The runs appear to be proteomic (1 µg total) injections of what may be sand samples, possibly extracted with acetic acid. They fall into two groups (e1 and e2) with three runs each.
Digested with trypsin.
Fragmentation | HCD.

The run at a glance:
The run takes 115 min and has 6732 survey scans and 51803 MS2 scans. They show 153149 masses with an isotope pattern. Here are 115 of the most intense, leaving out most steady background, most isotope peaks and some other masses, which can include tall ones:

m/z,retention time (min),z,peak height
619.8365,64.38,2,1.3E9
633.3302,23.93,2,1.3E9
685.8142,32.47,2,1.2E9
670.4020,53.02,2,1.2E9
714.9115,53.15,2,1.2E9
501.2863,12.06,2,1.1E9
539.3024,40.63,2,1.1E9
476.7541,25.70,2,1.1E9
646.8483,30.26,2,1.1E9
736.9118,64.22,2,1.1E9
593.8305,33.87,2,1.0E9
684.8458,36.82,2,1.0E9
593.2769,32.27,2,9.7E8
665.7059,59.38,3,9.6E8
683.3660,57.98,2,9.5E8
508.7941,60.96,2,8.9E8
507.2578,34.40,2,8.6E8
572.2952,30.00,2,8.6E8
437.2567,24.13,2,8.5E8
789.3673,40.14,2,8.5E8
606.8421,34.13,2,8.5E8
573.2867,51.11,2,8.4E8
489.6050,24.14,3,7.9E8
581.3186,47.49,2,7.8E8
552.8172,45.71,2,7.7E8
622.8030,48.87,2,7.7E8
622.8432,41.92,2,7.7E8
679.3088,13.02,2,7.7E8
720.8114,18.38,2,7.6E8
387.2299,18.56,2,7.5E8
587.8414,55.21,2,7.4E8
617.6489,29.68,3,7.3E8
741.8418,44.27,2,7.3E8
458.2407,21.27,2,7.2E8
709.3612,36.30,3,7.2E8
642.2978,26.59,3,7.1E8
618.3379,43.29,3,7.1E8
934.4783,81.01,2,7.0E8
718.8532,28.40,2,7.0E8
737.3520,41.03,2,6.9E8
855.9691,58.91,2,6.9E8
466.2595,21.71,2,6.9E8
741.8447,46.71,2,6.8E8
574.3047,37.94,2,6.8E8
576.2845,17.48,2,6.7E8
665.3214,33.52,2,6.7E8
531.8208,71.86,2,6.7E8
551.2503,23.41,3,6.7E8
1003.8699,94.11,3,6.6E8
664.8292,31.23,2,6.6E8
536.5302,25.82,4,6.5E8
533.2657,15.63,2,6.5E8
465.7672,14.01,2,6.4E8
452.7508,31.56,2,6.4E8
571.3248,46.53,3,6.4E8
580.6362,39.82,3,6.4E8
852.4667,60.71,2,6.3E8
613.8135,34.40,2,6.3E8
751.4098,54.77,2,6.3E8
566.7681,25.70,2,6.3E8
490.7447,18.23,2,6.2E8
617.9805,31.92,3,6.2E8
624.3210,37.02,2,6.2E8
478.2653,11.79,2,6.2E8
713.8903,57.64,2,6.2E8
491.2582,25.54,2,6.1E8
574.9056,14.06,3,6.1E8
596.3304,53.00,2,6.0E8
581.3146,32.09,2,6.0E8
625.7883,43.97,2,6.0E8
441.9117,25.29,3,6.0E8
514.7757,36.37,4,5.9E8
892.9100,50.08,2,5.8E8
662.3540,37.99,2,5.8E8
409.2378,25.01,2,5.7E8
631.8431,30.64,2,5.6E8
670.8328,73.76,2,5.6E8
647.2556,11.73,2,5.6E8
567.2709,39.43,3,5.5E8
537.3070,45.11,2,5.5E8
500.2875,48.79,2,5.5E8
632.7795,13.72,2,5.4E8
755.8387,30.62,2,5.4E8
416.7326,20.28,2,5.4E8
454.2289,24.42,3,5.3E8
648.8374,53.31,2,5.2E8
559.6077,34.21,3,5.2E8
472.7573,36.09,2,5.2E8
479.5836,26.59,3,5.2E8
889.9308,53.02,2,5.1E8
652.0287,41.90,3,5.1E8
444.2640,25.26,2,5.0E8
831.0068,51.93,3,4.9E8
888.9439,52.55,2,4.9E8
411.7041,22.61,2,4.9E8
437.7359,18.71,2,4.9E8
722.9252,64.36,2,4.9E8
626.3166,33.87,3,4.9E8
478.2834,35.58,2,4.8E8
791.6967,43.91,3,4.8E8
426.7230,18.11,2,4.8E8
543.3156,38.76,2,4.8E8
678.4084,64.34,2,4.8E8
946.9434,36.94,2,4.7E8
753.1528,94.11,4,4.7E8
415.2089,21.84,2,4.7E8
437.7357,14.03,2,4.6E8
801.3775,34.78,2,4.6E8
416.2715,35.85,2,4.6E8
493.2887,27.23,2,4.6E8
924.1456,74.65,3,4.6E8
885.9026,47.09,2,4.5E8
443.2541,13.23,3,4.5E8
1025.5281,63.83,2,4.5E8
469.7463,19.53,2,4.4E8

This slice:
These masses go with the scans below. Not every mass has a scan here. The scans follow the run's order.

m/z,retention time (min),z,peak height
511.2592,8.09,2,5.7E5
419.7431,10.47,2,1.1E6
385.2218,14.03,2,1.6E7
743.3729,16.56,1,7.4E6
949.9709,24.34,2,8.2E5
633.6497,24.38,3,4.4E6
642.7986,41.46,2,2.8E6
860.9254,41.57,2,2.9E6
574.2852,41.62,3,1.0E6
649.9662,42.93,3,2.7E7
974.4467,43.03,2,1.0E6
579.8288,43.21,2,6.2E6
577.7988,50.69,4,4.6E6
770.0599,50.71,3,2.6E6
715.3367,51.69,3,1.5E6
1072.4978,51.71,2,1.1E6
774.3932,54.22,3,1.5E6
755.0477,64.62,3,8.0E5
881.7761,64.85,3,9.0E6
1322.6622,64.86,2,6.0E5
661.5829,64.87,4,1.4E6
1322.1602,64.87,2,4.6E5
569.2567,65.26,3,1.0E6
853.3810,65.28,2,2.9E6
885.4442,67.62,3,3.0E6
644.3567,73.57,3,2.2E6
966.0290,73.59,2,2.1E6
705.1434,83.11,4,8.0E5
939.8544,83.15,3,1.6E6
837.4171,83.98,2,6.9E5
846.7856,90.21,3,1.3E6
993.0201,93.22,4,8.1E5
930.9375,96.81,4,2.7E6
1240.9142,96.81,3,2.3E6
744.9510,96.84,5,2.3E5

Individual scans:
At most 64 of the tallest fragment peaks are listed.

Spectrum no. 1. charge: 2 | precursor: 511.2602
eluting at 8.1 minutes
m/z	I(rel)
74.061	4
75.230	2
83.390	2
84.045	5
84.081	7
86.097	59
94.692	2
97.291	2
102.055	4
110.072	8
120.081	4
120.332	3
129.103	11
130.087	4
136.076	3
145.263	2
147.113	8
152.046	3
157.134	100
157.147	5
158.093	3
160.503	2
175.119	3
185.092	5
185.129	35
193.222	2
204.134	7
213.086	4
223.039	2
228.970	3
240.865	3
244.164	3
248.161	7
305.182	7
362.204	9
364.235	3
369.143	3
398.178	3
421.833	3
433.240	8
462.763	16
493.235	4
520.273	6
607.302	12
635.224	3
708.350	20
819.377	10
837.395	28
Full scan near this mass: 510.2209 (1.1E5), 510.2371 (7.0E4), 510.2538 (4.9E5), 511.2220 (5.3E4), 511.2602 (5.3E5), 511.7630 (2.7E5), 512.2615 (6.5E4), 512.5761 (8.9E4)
Possible sequences:
1) AIETSSAGTGK: 0.90
Fragment assignments: 147.113 is y1, 204.134 is y2, 305.182 is y3, 362.204 is y4, 433.240 is y5, 520.273 is y6, 607.302 is y7, 708.350 is y8, 837.395 is y9, 185.129 is b2, 129.103 is y1-H2O, 130.087 is y1-NH3, 819.377 is y9-H2O, 157.134 is a2, 74.061 is T immonium, 84.045 is E-H2O immonium, 84.081 is K-NH3 immonium, 86.097 is L/I immonium, 102.055 is E immonium

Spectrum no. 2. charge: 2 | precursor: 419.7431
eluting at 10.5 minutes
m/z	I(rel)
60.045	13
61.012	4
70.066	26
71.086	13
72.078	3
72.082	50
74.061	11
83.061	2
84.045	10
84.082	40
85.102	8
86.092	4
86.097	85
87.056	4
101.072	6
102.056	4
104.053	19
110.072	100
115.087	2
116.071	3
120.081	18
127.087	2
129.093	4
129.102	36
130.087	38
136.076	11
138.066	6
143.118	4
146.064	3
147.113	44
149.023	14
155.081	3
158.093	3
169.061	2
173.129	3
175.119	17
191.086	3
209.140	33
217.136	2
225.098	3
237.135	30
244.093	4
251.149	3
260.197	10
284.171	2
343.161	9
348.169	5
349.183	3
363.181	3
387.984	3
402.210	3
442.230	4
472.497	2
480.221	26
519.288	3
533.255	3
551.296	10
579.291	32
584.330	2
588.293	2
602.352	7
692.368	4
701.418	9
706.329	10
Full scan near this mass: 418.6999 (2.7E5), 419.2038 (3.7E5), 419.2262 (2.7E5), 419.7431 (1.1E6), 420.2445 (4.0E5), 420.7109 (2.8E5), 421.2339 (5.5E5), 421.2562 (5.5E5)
Possible sequences:
1) HVENVLK: 0.98
Fragment assignments: 147.113 is y1, 260.197 is y2, 602.352 is y5, 701.418 is y6, 237.135 is b2, 480.221 is b4, 579.291 is b5, 692.368 is b6, 129.102 is y1-H2O, 130.087 is y1-NH3, 348.169 is b3-H2O, 209.140 is a2, 551.296 is a5, 244.093 is internal-EN, 343.161 is internal-VEN, 442.230 is internal-VENV, 72.082 is V immonium, 84.045 is E-H2O immonium, 84.082 is K-NH3 immonium, 86.097 is L/I immonium, 87.056 is N immonium, 102.056 is E immonium, 110.072 is H immonium

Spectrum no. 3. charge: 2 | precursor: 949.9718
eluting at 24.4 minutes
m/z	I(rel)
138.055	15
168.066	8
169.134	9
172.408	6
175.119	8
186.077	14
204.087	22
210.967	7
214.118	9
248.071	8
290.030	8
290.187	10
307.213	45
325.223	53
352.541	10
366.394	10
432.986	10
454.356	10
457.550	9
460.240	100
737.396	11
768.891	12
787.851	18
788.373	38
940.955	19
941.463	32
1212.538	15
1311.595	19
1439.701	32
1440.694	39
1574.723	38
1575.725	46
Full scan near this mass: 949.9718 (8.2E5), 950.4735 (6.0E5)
Possible sequences:
1) KPVPEWC[Carbamidomethyl]DEAVKPSEK: 0.90
Fragment assignments: 460.240 is y4, 1574.723 is y13, 787.851 is y13²⁺, 325.223 is b3, 737.396 is b6, 1212.538 is b10, 1311.595 is b11, 1439.701 is b12, 768.891 is b13²⁺, 307.213 is b3-H2O, 940.955 is precursor-H2O²⁺, 941.463 is precursor-NH3²⁺, 1440.694 is b12 iso1, 1575.725 is y13 iso1

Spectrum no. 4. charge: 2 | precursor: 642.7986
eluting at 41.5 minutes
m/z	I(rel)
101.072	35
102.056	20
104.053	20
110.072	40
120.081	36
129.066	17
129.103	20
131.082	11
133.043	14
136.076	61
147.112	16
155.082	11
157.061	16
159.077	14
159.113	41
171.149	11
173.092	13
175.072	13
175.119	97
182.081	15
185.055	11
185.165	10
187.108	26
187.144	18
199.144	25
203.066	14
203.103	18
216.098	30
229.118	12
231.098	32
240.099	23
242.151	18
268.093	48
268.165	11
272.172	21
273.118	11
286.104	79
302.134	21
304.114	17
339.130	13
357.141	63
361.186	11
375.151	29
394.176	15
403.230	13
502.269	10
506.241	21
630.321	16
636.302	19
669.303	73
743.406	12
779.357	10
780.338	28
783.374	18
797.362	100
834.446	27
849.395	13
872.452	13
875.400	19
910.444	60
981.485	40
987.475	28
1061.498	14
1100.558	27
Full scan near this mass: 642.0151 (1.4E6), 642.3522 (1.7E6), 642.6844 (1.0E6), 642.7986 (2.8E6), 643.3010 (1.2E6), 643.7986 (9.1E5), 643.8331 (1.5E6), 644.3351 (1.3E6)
Possible sequences:
1) GTDDLFLEC[Carbamidomethyl]SK: 0.90
Fragment assignments: 147.112 is y1, 394.176 is y3, 636.302 is y5, 783.374 is y6, 506.241 is y8²⁺, 159.077 is b2, 129.103 is y1-H2O, 131.082 is a2, 102.056 is E immonium, 120.081 is F immonium, 133.043 is C(cam) immonium

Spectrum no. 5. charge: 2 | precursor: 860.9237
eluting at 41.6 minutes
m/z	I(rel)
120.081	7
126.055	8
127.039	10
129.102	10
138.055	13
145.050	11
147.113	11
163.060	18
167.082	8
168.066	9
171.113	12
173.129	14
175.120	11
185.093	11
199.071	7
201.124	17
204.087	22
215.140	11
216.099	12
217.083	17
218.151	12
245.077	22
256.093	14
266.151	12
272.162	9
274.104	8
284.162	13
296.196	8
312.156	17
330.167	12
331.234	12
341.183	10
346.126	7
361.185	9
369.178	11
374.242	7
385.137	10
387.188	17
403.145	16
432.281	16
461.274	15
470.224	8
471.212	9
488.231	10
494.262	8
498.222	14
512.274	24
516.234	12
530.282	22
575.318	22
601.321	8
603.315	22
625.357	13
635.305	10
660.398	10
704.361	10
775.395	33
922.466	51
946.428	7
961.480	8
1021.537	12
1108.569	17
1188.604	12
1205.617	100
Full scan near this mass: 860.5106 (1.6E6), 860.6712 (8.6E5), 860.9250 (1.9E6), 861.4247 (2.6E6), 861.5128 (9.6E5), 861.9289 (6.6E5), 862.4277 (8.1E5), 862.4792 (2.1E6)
Possible sequences:
1) LGTDEPSVFAENSNIK: 0.99
Fragment assignments: 147.113 is y1, 374.242 is y3, 461.274 is y4, 575.318 is y5, 704.361 is y6, 775.395 is y7, 922.466 is y8, 1021.537 is y9, 1108.569 is y10, 1205.617 is y11, 603.315 is y11²⁺, 171.113 is b2, 272.162 is b3, 387.188 is b4, 516.234 is b5, 129.102 is y1-H2O, 1188.604 is y11-NH3, 369.178 is b4-H2O, 498.222 is b5-H2O, 167.082 is internal-PS-H2O, 185.093 is internal-PS, 199.071 is internal-TD-H2O, 217.083 is internal-TD, 245.077 is internal-DE, 256.093 is internal-GTD-H2O, 266.151 is internal-PSV-H2O, 274.104 is internal-GTD, 284.162 is internal-PSV, 346.126 is internal-TDE, 403.145 is internal-GTDE, 120.081 is F immonium

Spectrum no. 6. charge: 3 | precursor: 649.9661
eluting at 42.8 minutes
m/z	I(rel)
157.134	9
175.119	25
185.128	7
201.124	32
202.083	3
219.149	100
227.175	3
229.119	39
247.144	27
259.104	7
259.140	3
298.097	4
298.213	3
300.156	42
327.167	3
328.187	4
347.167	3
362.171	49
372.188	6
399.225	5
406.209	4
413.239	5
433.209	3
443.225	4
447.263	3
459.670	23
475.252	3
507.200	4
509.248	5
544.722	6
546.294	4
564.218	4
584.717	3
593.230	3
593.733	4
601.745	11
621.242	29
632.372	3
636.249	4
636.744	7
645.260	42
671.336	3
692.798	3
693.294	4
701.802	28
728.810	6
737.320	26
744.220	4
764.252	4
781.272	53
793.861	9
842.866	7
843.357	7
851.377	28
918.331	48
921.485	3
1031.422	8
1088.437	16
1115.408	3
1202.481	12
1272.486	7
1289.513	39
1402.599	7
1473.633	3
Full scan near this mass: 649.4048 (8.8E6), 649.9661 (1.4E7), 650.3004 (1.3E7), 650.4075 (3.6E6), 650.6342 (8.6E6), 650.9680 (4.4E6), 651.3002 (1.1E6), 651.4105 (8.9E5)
Possible sequences:
1) FVDLAISNGLHC[Carbamidomethyl]GGC[Carbamidomethyl]GDR: 0.99
Fragment assignments: 175.119 is y1, 347.167 is y3, 507.200 is y4, 564.218 is y5, 621.242 is y6, 781.272 is y7, 918.331 is y8, 459.670 is y8²⁺, 1031.422 is y9, 1088.437 is y10, 544.722 is y10²⁺, 1202.481 is y11, 601.745 is y11²⁺, 1289.513 is y12, 645.260 is y12²⁺, 1402.599 is y13, 701.802 is y13²⁺, 1473.633 is y14, 737.320 is y14²⁺, 793.861 is y15²⁺, 851.377 is y16²⁺, 247.144 is b2, 362.171 is b3, 475.252 is b4, 546.294 is b5, 764.252 is y7-NH3, 593.230 is y11-NH3²⁺, 1272.486 is y12-NH3, 636.249 is y12-H2O²⁺, 636.744 is y12-NH3²⁺, 692.798 is y13-H2O²⁺, 693.294 is y13-NH3²⁺, 728.810 is y14-NH3²⁺, 842.866 is y16-NH3²⁺, 219.149 is a2, 447.263 is a4, 157.134 is internal-LA-CO, 185.128 is internal-LA, 201.124 is internal-IS, 202.083 is internal-SN, 229.119 is internal-DL, 259.104 is internal-SNG, 298.097 is internal-HC[Carbamidomethyl], 298.213 is internal-LAI, 300.156 is internal-DLA, 328.187 is internal-VDL, 372.188 is internal-ISNG, 399.225 is internal-VDLA, 413.239 is internal-DLAI, 593.733 is y11-NH3²⁺ iso1

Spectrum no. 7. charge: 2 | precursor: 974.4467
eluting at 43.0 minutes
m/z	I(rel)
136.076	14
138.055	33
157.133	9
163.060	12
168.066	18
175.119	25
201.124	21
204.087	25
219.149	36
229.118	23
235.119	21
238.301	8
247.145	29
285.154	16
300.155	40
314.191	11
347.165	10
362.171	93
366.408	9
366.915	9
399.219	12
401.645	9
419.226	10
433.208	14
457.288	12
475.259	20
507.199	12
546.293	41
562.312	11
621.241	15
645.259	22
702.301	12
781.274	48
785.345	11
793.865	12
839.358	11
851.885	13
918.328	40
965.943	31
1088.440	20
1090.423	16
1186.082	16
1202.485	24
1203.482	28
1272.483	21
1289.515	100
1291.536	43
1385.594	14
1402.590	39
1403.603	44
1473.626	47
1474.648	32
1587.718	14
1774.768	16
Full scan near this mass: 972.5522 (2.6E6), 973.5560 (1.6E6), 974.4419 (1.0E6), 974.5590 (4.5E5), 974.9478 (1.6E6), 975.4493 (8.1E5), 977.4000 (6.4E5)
Same neutral mass as scan 6, in a different charge state and at about the same time. Recurring here: that scan's y8, y10, y11, y12, y12²⁺, y13, y14 and y15²⁺.
Possible sequences:
1) FVDLAISNGLHC[Carbamidomethyl]GGC[Carbamidomethyl]GDR: 0.99
Fragment assignments: 175.119 is y1, 347.165 is y3, 507.199 is y4, 621.241 is y6, 781.274 is y7, 918.328 is y8, 1088.440 is y10, 1202.485 is y11, 1289.515 is y12, 645.259 is y12²⁺, 1402.590 is y13, 1473.626 is y14, 793.865 is y15²⁺, 247.145 is b2, 362.171 is b3, 475.259 is b4, 546.293 is b5, 1272.483 is y12-NH3, 785.345 is y15-NH3²⁺, 219.149 is a2, 965.943 is precursor-NH3²⁺, 201.124 is internal-IS, 229.118 is internal-DL, 285.154 is internal-NGL, 300.155 is internal-DLA, 1203.482 is y11 iso1, 1403.603 is y13 iso1

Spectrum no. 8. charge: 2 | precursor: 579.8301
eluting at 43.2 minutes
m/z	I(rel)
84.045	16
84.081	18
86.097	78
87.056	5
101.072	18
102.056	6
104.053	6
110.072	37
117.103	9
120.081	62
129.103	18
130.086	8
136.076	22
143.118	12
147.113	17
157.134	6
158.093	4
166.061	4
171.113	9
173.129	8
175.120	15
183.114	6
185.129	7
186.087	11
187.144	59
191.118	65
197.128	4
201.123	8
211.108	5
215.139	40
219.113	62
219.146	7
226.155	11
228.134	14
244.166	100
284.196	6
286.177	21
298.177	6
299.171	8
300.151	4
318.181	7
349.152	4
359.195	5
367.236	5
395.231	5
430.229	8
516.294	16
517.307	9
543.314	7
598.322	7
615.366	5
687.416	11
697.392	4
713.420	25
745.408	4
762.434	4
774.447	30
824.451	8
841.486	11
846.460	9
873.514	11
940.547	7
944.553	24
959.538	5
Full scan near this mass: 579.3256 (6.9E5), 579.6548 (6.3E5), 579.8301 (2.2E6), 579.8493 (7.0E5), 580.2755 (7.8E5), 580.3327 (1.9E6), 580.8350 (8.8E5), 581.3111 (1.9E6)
Possible sequences:
1) AFVQGLIADPK: 0.99
Fragment assignments: 147.113 is y1, 244.166 is y2, 359.195 is y3, 430.229 is y4, 543.314 is y5, 713.420 is y7, 841.486 is y8, 940.547 is y9, 219.113 is b2, 318.181 is b3, 129.103 is y1-H2O, 130.086 is y1-NH3, 226.155 is y2-H2O, 824.451 is y8-NH3, 191.118 is a2, 143.118 is internal-GL-CO, 157.134 is internal-IA-CO, 158.093 is internal-QG-CO, 171.113 is internal-GL, 185.129 is internal-IA, 186.087 is internal-QG, 228.134 is internal-VQ, 284.196 is internal-GLI, 299.171 is internal-QGL, 84.045 is Q-NH3 immonium, 84.081 is K-NH3 immonium, 86.097 is L/I immonium, 101.072 is Q immonium, 120.081 is F immonium

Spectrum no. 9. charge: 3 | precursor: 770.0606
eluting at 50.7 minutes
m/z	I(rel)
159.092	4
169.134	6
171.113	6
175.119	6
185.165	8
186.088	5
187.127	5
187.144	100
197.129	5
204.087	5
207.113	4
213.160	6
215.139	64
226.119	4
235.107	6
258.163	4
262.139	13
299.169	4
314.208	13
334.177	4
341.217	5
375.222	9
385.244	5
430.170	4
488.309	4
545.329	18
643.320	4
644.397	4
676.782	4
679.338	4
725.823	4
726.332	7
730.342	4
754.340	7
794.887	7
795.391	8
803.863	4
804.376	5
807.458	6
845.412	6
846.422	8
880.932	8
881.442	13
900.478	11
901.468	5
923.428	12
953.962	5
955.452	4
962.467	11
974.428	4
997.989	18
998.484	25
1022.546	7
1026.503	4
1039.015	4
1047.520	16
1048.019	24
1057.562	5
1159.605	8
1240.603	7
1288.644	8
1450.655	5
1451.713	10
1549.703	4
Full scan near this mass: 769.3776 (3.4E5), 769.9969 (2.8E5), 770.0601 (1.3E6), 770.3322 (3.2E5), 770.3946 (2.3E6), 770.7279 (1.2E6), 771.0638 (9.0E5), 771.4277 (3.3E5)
Possible sequences:
1) TLVAYATHYEHSQYVGLLDK: 0.99
Fragment assignments: 262.139 is y2, 375.222 is y3, 488.309 is y4, 545.329 is y5, 644.397 is y6, 807.458 is y7, 1022.546 is y9, 1159.605 is y10, 1288.644 is y11, 1451.713 is y12, 794.887 is y13²⁺, 845.412 is y14²⁺, 880.932 is y15²⁺, 962.467 is y16²⁺, 997.989 is y17²⁺, 1047.520 is y18²⁺, 215.139 is b2, 314.208 is b3, 385.244 is b4, 953.962 is y16-NH3²⁺, 1039.015 is y18-NH3²⁺, 197.129 is b2-H2O, 187.144 is a2, 171.113 is internal-VA, 185.165 is internal-LV-CO, 207.113 is internal-AY-CO, 213.160 is internal-LV, 235.107 is internal-AY, 334.177 is internal-VAY, 430.170 is internal-HYE, 795.391 is y13²⁺ iso1, 998.484 is y17²⁺ iso1, 1048.019 is y18²⁺ iso1

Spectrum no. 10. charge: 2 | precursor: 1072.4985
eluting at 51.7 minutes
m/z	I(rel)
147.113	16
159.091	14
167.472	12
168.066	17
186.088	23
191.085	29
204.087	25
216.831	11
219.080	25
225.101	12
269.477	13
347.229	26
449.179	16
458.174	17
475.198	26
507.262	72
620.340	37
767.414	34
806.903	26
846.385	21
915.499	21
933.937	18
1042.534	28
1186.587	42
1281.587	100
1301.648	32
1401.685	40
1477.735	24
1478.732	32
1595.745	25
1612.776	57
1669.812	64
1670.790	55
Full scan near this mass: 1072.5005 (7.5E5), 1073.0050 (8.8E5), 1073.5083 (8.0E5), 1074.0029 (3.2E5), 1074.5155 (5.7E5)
Possible sequences:
1) SMANAGPNTNGSQFFLC[Carbamidomethyl]TVK: 0.99
Fragment assignments: 147.113 is y1, 347.229 is y3, 507.262 is y4, 620.340 is y5, 767.414 is y6, 1042.534 is y8, 1186.587 is y10, 1401.685 is y12, 1612.776 is y14, 806.903 is y14²⁺, 1669.812 is y15, 219.080 is b2, 475.198 is b5, 1595.745 is y14-NH3, 458.174 is b5-NH3, 191.085 is a2, 186.088 is internal-AN

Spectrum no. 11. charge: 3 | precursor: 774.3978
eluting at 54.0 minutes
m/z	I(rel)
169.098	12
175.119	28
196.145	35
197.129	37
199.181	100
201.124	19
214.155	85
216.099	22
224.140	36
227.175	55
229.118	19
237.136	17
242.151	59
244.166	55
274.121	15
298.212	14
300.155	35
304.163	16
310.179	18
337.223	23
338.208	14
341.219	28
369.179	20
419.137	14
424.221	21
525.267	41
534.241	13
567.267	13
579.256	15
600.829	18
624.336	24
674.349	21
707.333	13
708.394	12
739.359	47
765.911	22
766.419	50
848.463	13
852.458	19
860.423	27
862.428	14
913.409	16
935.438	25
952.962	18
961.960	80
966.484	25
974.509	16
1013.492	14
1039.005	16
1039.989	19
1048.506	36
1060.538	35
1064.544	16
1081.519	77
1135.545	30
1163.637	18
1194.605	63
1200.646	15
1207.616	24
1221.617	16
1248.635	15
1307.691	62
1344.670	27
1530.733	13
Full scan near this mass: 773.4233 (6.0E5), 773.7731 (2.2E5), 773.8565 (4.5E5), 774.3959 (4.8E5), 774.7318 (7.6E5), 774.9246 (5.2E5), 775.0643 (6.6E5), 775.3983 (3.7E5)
Possible sequences:
1) LIATPGHTADHFSLWLQEER: 0.99
Fragment assignments: 175.119 is y1, 304.163 is y2, 674.349 is y5, 860.423 is y6, 1060.538 is y8, 1207.616 is y9, 1344.670 is y10, 1530.733 is y12, 961.960 is y16²⁺, 227.175 is b2, 298.212 is b3, 952.962 is y16-H2O²⁺, 1039.005 is y18-H2O²⁺, 199.181 is a2, 579.256 is internal-PGHTAD

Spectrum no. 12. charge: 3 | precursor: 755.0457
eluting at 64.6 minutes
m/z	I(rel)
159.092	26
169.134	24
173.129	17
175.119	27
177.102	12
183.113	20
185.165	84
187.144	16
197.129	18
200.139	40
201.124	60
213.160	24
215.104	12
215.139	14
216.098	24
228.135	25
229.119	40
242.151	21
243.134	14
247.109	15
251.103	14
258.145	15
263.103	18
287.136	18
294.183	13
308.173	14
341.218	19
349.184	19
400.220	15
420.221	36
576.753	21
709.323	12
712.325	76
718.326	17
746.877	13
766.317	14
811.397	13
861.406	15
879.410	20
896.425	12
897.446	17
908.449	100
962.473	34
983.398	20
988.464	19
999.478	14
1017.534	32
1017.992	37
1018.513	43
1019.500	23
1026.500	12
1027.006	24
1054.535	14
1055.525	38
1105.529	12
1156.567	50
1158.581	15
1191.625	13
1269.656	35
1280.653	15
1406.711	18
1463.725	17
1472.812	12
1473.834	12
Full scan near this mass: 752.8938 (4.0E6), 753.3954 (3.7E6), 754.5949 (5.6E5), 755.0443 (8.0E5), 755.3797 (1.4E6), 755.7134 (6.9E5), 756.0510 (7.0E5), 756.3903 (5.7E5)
Possible sequences: unassigned

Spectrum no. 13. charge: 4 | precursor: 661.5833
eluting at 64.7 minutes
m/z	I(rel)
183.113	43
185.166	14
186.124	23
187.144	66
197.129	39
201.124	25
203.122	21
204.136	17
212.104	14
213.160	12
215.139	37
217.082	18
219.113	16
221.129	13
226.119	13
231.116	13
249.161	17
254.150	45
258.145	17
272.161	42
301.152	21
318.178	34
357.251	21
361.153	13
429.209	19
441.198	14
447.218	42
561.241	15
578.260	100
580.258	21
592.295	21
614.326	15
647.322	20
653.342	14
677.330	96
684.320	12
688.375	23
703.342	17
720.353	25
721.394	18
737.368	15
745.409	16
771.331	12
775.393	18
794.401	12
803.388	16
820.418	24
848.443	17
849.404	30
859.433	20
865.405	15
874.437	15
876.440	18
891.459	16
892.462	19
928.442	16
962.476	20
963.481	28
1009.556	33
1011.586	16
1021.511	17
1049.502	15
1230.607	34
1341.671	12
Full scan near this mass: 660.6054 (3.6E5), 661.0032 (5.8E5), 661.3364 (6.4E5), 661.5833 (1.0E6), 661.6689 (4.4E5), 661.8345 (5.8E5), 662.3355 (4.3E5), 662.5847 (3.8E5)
Possible sequences:
1) LSAIYGGTYMLDKPVDEIVMENGK: 0.90
Fragment assignments: 204.136 is y2, 318.178 is y3, 447.218 is y4, 578.260 is y5, 677.330 is y6, 1230.607 is y11, 737.368 is y13²⁺, 859.433 is y15²⁺, 201.124 is b2, 272.161 is b3, 186.124 is y2-H2O, 301.152 is y3-NH3, 429.209 is y4-H2O, 561.241 is y5-NH3, 1341.671 is y12-NH3, 183.113 is b2-H2O, 254.150 is b3-H2O, 441.198 is internal-PVDE

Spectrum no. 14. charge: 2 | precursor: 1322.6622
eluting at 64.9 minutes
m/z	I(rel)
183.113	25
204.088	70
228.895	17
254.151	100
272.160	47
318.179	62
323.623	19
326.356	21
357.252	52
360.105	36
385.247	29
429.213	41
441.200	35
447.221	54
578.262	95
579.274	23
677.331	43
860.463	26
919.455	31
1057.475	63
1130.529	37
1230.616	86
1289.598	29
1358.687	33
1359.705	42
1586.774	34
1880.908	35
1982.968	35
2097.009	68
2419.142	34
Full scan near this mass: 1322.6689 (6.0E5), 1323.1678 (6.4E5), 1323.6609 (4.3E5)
Possible sequences:
1) LSAIYGGTYMLDKPVDEIVMENGK at M+1: 0.90
Fragment assignments: 318.179 is y3, 447.221 is y4, 578.262 is y5, 677.331 is y6, 919.455 is y8, 1230.616 is y11, 1358.687 is y12, 1880.908 is y16, 272.160 is b3, 385.247 is b4, 429.213 is y4-H2O, 183.113 is b2-H2O, 254.151 is b3-H2O, 357.252 is a4, 441.200 is internal-PVDE

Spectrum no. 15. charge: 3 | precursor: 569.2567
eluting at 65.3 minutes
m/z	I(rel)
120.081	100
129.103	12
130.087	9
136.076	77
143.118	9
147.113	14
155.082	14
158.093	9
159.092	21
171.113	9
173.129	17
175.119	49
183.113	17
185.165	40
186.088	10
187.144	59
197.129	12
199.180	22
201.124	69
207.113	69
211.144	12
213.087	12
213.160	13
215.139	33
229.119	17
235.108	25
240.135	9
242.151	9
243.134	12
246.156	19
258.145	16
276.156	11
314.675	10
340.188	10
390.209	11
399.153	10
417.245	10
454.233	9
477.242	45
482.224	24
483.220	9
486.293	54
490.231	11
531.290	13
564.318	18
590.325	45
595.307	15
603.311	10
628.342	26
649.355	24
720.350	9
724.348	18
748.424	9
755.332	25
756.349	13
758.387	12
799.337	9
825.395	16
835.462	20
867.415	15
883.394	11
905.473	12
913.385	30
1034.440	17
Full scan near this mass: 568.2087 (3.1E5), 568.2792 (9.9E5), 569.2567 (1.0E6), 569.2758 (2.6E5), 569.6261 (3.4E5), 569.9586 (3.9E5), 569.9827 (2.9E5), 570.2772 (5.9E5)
Possible sequences:
1) SFPDGETFTC[Carbamidomethyl]FIER: 0.90
Fragment assignments: 175.119 is y1, 417.245 is y3, 564.318 is y4, 724.348 is y5, 825.395 is y6, 235.108 is b2, 158.093 is y1-NH3, 207.113 is a2, 399.153 is internal-PDGE, 120.081 is F immonium

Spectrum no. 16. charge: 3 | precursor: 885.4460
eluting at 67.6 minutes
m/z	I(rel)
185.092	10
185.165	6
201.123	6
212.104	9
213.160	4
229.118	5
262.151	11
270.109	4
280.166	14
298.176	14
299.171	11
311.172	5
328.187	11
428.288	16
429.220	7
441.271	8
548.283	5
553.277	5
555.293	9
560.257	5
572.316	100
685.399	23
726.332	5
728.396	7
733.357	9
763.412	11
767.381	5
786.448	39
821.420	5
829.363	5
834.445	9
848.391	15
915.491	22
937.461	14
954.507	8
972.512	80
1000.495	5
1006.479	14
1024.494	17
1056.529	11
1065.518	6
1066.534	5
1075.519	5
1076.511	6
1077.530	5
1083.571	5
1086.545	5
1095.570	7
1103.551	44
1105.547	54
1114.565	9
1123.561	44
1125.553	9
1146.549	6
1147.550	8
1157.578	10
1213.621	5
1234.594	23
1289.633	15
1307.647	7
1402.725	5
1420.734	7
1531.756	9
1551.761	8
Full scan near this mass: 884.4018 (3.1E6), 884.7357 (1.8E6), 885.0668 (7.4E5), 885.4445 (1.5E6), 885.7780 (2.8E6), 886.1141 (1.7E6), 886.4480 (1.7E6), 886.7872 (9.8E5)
Possible sequences:
1) GLQVVEHACSVPSLMMGETLPNVSR: 0.99
Fragment assignments: 262.151 is y2, 572.316 is y5, 685.399 is y6, 786.448 is y7, 915.491 is y8, 972.512 is y9, 1103.551 is y10, 1234.594 is y11, 1531.756 is y14, 299.171 is b3, 763.412 is b7, 834.445 is b8, 937.461 is b9, 1024.494 is b10, 1123.561 is b11, 1307.647 is b13, 1420.734 is b14, 1551.761 is b15, 1147.550 is b22²⁺, 555.293 is y5-NH3, 954.507 is y9-H2O, 1006.479 is b10-H2O, 1105.547 is b11-H2O, 553.277 is b11-H2O²⁺, 1289.633 is b13-H2O, 1402.725 is b14-H2O, 767.381 is b15-H2O²⁺, 1095.570 is a11, 185.092 is internal-PS, 201.123 is internal-SL, 212.104 is internal-PN, 229.118 is internal-VE, 280.166 is internal-PSL-H2O, 298.176 is internal-PSL, 311.172 is internal-PNV, 328.187 is internal-VVE, 429.220 is internal-PSLM, 560.257 is internal-PSLMM

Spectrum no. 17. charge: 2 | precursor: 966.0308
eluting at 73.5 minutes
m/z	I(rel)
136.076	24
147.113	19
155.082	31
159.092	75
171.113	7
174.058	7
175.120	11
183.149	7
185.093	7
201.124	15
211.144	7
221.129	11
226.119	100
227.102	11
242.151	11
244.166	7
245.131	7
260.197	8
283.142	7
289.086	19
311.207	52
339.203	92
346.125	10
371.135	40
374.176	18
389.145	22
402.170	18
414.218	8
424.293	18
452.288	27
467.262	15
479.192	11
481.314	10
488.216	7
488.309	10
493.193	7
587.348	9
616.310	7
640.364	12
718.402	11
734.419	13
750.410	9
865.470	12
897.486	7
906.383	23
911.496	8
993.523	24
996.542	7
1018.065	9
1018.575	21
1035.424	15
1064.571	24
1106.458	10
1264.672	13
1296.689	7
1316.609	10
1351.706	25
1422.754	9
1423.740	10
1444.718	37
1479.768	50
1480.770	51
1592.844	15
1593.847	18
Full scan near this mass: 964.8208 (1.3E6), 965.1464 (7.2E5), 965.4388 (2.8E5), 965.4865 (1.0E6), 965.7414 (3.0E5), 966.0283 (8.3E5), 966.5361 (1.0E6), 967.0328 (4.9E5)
Possible sequences:
1) PGALIGASTVAGAFTEDIIK: 0.99
Fragment assignments: 147.113 is y1, 260.197 is y2, 488.309 is y4, 718.402 is y6, 865.470 is y7, 993.523 is y9, 1064.571 is y10, 1264.672 is y12, 1351.706 is y13, 1422.754 is y14, 1479.768 is y15, 1592.844 is y16, 155.082 is b2, 226.119 is b3, 339.203 is b4, 452.288 is b5, 750.410 is b9-H2O, 1296.689 is b15-H2O, 311.207 is a4, 424.293 is a5, 242.151 is internal-GAL, 346.125 is internal-TED, 493.193 is internal-FTED, 1480.770 is y15 iso1, 1593.847 is y16 iso1

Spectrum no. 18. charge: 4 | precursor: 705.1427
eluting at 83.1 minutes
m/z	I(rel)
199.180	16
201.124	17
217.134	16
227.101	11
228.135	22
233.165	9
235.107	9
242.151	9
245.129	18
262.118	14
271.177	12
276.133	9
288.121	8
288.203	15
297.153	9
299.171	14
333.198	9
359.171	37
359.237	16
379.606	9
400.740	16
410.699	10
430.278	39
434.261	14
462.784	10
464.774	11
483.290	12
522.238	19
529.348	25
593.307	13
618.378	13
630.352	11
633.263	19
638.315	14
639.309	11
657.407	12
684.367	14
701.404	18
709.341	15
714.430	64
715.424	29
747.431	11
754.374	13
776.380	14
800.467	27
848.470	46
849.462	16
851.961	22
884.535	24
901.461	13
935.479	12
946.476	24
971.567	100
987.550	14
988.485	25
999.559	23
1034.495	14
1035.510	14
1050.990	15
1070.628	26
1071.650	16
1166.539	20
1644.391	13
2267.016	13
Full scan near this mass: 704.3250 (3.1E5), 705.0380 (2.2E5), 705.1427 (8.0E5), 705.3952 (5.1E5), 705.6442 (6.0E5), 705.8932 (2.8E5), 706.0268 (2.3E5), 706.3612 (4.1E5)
Possible sequences:
1) ILQQFAVQAVQPFNYVSGLGQVAALR: 0.99
Fragment assignments: 288.203 is y2, 359.237 is y3, 430.278 is y4, 529.348 is y5, 657.407 is y6, 714.430 is y7, 884.535 is y9, 971.567 is y10, 1070.628 is y11, 483.290 is b4, 630.352 is b5, 701.404 is b6, 800.467 is b7, 999.559 is b9, 271.177 is y2-NH3, 434.261 is y9-NH3²⁺, 851.961 is y16-NH3²⁺, 684.367 is b6-NH3, 199.180 is a2, 217.134 is internal-PF-CO, 228.135 is internal-VQ, 242.151 is internal-LQ, 245.129 is internal-PF, 262.118 is internal-FN, 276.133 is internal-QF, 299.171 is internal-AVQ, 359.171 is internal-PFN, 522.238 is internal-PFNY

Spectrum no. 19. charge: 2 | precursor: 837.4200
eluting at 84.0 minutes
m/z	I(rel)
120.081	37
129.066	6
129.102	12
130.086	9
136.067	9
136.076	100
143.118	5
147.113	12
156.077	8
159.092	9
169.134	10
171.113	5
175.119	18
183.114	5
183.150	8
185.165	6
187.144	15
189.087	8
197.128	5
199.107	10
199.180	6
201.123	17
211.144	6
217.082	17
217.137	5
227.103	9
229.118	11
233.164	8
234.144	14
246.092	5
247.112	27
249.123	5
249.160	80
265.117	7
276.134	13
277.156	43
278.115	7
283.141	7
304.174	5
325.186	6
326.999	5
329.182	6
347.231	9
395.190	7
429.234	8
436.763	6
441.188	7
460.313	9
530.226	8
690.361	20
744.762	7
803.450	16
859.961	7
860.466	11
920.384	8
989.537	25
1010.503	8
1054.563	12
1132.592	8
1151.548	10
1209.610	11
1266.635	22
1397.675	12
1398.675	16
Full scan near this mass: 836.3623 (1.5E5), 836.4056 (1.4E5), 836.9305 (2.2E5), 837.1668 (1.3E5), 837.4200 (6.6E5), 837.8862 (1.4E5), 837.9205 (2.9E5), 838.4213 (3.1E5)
Possible sequences:
1) YLMGGYWLDDILSK: 0.99
Fragment assignments: 147.113 is y1, 234.144 is y2, 347.231 is y3, 460.313 is y4, 690.361 is y6, 803.450 is y7, 989.537 is y8, 1209.610 is y10, 1266.635 is y11, 1397.675 is y12, 277.156 is b2, 129.102 is y1-H2O, 130.086 is y1-NH3, 249.160 is a2, 183.114 is internal-LS-H2O, 201.123 is internal-LS, 229.118 is internal-LD, 246.092 is internal-MGG, 278.115 is internal-GGY, 429.234 is internal-DILS, 530.226 is internal-WLDD, 136.076 is Y immonium, 159.092 is W immonium, 1398.675 is y12 iso1

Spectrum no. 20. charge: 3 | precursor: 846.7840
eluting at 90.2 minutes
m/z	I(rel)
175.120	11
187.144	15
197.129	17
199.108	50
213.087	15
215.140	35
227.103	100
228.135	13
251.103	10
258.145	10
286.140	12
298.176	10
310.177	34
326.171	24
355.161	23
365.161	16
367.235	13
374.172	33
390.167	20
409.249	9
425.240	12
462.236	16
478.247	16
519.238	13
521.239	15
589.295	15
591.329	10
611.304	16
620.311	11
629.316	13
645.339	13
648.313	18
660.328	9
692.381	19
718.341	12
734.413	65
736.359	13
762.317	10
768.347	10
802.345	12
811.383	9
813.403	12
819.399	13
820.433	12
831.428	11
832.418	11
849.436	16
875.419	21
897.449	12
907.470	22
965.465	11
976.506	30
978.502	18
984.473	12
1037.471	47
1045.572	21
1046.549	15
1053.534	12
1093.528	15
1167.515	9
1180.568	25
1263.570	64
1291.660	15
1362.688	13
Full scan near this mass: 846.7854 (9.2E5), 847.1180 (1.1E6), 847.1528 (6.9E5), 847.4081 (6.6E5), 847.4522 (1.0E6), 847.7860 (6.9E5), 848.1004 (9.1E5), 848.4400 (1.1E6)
Possible sequences:
1) LTTYQELLTLASDLNQPDLVYK: 0.90
Fragment assignments: 310.177 is y2, 409.249 is y3, 734.413 is y6, 976.506 is y8, 1291.660 is y11, 1362.688 is y12, 215.140 is b2, 736.359 is b6, 849.436 is b7, 197.129 is b2-H2O, 298.176 is b3-H2O, 589.295 is b5-H2O, 718.341 is b6-H2O, 831.428 is b7-H2O, 832.418 is b7-NH3, 1045.572 is b9-H2O, 1046.549 is b9-NH3, 187.144 is a2, 326.171 is internal-PDL, 425.240 is internal-PDLV

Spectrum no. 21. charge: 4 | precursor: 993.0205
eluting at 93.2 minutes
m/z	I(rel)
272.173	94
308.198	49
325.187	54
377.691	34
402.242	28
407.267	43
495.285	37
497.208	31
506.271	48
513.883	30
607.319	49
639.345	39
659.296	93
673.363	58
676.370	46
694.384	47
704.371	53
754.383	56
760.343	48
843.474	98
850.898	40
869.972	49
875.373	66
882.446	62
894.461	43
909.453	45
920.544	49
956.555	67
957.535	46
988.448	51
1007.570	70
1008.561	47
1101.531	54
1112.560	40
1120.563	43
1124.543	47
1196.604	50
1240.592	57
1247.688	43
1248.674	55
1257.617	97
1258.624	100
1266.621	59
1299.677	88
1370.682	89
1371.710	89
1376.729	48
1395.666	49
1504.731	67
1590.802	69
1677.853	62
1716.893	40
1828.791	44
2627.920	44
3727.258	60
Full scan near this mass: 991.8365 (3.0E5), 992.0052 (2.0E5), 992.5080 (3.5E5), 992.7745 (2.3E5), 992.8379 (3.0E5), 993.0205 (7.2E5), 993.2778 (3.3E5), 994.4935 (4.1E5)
Possible sequences:
1) EHLSSILNSFEIPPIVGTEILSPVQ[Deamidated]AANQQFTSFPR at M+1: 0.65
2) EHLSSILNSFEIPPIVGTEILSPVQAANQQFTSFPR at M+2: 0.25
A deamidated peptide is hard to tell from a heavier isotope of the unmodified one.
Fragment assignments for the first candidate: 272.173 is y2, 506.271 is y4, 607.319 is y5, 754.383 is y6, 377.691 is y6²⁺, 882.446 is y7, 1124.543 is y9, 1266.621 is y11, 1395.666 is y12, 1299.677 is y24²⁺, 894.461 is b8, 1257.617 is b11, 1370.682 is b12, 1677.853 is b15, 1240.592 is b11-NH3, 308.198 is internal-IPP, 407.267 is internal-PPIV, 1258.624 is b11 iso1

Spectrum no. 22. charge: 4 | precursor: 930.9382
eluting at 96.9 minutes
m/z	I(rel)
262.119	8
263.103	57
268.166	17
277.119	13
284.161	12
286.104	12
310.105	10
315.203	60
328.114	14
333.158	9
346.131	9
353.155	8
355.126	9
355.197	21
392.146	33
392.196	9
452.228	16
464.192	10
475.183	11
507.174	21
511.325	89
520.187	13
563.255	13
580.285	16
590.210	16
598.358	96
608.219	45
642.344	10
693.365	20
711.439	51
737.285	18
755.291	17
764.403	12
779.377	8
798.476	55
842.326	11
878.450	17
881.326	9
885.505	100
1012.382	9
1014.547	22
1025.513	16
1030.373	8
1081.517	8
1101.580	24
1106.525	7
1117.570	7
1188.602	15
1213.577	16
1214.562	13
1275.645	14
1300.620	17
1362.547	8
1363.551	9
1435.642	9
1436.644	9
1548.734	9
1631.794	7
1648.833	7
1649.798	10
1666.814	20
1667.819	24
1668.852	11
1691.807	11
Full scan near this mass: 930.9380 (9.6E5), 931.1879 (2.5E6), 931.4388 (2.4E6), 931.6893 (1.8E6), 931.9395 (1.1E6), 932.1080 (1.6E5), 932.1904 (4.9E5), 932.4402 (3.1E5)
Possible sequences:
1) DFEDTFSGMFNAIQNTHVPFFSSSESSLSPVAPK: 0.99
Fragment assignments: 315.203 is y3, 511.325 is y5, 598.358 is y6, 711.439 is y7, 798.476 is y8, 885.505 is y9, 1014.547 is y10, 1101.580 is y11, 1188.602 is y12, 1275.645 is y13, 263.103 is b2, 392.146 is b3, 507.174 is b4, 608.219 is b5, 755.291 is b6, 842.326 is b7, 1648.833 is y16-H2O, 1649.798 is y16-NH3, 1548.734 is y29-NH3²⁺, 590.210 is b5-H2O, 737.285 is b6-H2O, 881.326 is b8-H2O, 1012.382 is b9-H2O, 262.119 is internal-FN, 268.166 is internal-PVA, 277.119 is internal-FE, 284.161 is internal-SPV, 333.158 is internal-FNA, 353.155 is internal-NTH, 355.197 is internal-SPVA, 392.196 is internal-PFF, 452.228 is internal-NTHV

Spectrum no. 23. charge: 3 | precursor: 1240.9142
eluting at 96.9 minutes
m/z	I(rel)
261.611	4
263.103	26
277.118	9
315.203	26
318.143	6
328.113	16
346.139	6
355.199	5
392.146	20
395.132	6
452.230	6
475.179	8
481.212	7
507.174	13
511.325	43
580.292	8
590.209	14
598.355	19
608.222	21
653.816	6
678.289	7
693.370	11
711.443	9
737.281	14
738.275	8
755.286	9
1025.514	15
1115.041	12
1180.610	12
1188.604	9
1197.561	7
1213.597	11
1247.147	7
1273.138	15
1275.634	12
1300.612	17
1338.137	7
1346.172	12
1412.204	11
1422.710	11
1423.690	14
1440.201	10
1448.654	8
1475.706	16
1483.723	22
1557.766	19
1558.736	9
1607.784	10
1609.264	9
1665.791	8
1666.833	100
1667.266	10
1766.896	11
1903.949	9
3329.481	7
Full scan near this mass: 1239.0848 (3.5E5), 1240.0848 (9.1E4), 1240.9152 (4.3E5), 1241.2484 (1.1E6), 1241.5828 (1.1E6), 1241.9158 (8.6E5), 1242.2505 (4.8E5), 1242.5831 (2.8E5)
Same neutral mass as scan 22, in a different charge state and at about the same time. Recurring here: scan 22's b5, b6, y3, y5, y6, y7, y12 and y13.
Possible sequences:
1) DFEDTFSGMFNAIQNTHVPFFSSSESSLSPVAPK: 0.90
Fragment assignments: 315.203 is y3, 511.325 is y5, 598.355 is y6, 711.443 is y7, 1188.604 is y12, 1275.634 is y13, 1422.710 is y14, 1666.833 is y16, 1346.172 is y25²⁺, 1440.201 is y27²⁺, 1483.723 is y28²⁺, 1607.784 is y30²⁺, 263.103 is b2, 392.146 is b3, 507.174 is b4, 608.222 is b5, 755.286 is b6, 1115.041 is y21-NH3²⁺, 590.209 is b5-H2O, 737.281 is b6-H2O, 277.118 is internal-FE, 355.199 is internal-SPVA, 481.212 is internal-QNTH

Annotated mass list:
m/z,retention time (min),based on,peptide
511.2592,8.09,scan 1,AIETSSAGTGK
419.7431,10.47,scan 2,HVENVLK
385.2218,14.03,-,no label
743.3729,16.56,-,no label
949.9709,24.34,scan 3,KPVPEWC[Carbamidomethyl]DEAVKPSEK
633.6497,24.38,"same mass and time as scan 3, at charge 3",KPVPEWC[Carbamidomethyl]DEAVKPSEK
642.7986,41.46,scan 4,GTDDLFLEC[Carbamidomethyl]SK
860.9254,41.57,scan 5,LGTDEPSVFAENSNIK
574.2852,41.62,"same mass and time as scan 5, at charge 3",LGTDEPSVFAENSNIK
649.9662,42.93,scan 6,FVDLAISNGLHC[Carbamidomethyl]GGC[Carbamidomethyl]GDR
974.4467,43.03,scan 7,FVDLAISNGLHC[Carbamidomethyl]GGC[Carbamidomethyl]GDR
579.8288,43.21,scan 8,AFVQGLIADPK
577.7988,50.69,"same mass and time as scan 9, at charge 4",TLVAYATHYEHSQYVGLLDK
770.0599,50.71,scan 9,TLVAYATHYEHSQYVGLLDK
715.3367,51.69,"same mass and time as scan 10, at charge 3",SMANAGPNTNGSQFFLC[Carbamidomethyl]TVK
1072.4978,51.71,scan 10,SMANAGPNTNGSQFFLC[Carbamidomethyl]TVK
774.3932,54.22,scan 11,LIATPGHTADHFSLWLQEER
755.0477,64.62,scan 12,no label
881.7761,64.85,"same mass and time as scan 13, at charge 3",LSAIYGGTYMLDKPVDEIVMENGK
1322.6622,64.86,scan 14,LSAIYGGTYMLDKPVDEIVMENGK at M+1
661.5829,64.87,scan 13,LSAIYGGTYMLDKPVDEIVMENGK
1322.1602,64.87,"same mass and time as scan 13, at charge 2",LSAIYGGTYMLDKPVDEIVMENGK
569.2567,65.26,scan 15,SFPDGETFTC[Carbamidomethyl]FIER
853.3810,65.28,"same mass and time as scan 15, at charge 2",SFPDGETFTC[Carbamidomethyl]FIER
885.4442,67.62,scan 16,GLQVVEHACSVPSLMMGETLPNVSR
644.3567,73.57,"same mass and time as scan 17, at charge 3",PGALIGASTVAGAFTEDIIK
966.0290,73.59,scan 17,PGALIGASTVAGAFTEDIIK
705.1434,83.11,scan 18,ILQQFAVQAVQPFNYVSGLGQVAALR
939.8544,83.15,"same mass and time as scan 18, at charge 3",ILQQFAVQAVQPFNYVSGLGQVAALR
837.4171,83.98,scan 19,YLMGGYWLDDILSK
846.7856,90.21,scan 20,LTTYQELLTLASDLNQPDLVYK
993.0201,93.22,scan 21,EHLSSILNSFEIPPIVGTEILSPVQ[Deamidated]AANQQFTSFPR at M+1 (uncertain)
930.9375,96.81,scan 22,DFEDTFSGMFNAIQNTHVPFFSSSESSLSPVAPK
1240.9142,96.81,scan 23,DFEDTFSGMFNAIQNTHVPFFSSSESSLSPVAPK
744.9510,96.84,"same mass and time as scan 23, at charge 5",DFEDTFSGMFNAIQNTHVPFFSSSESSLSPVAPK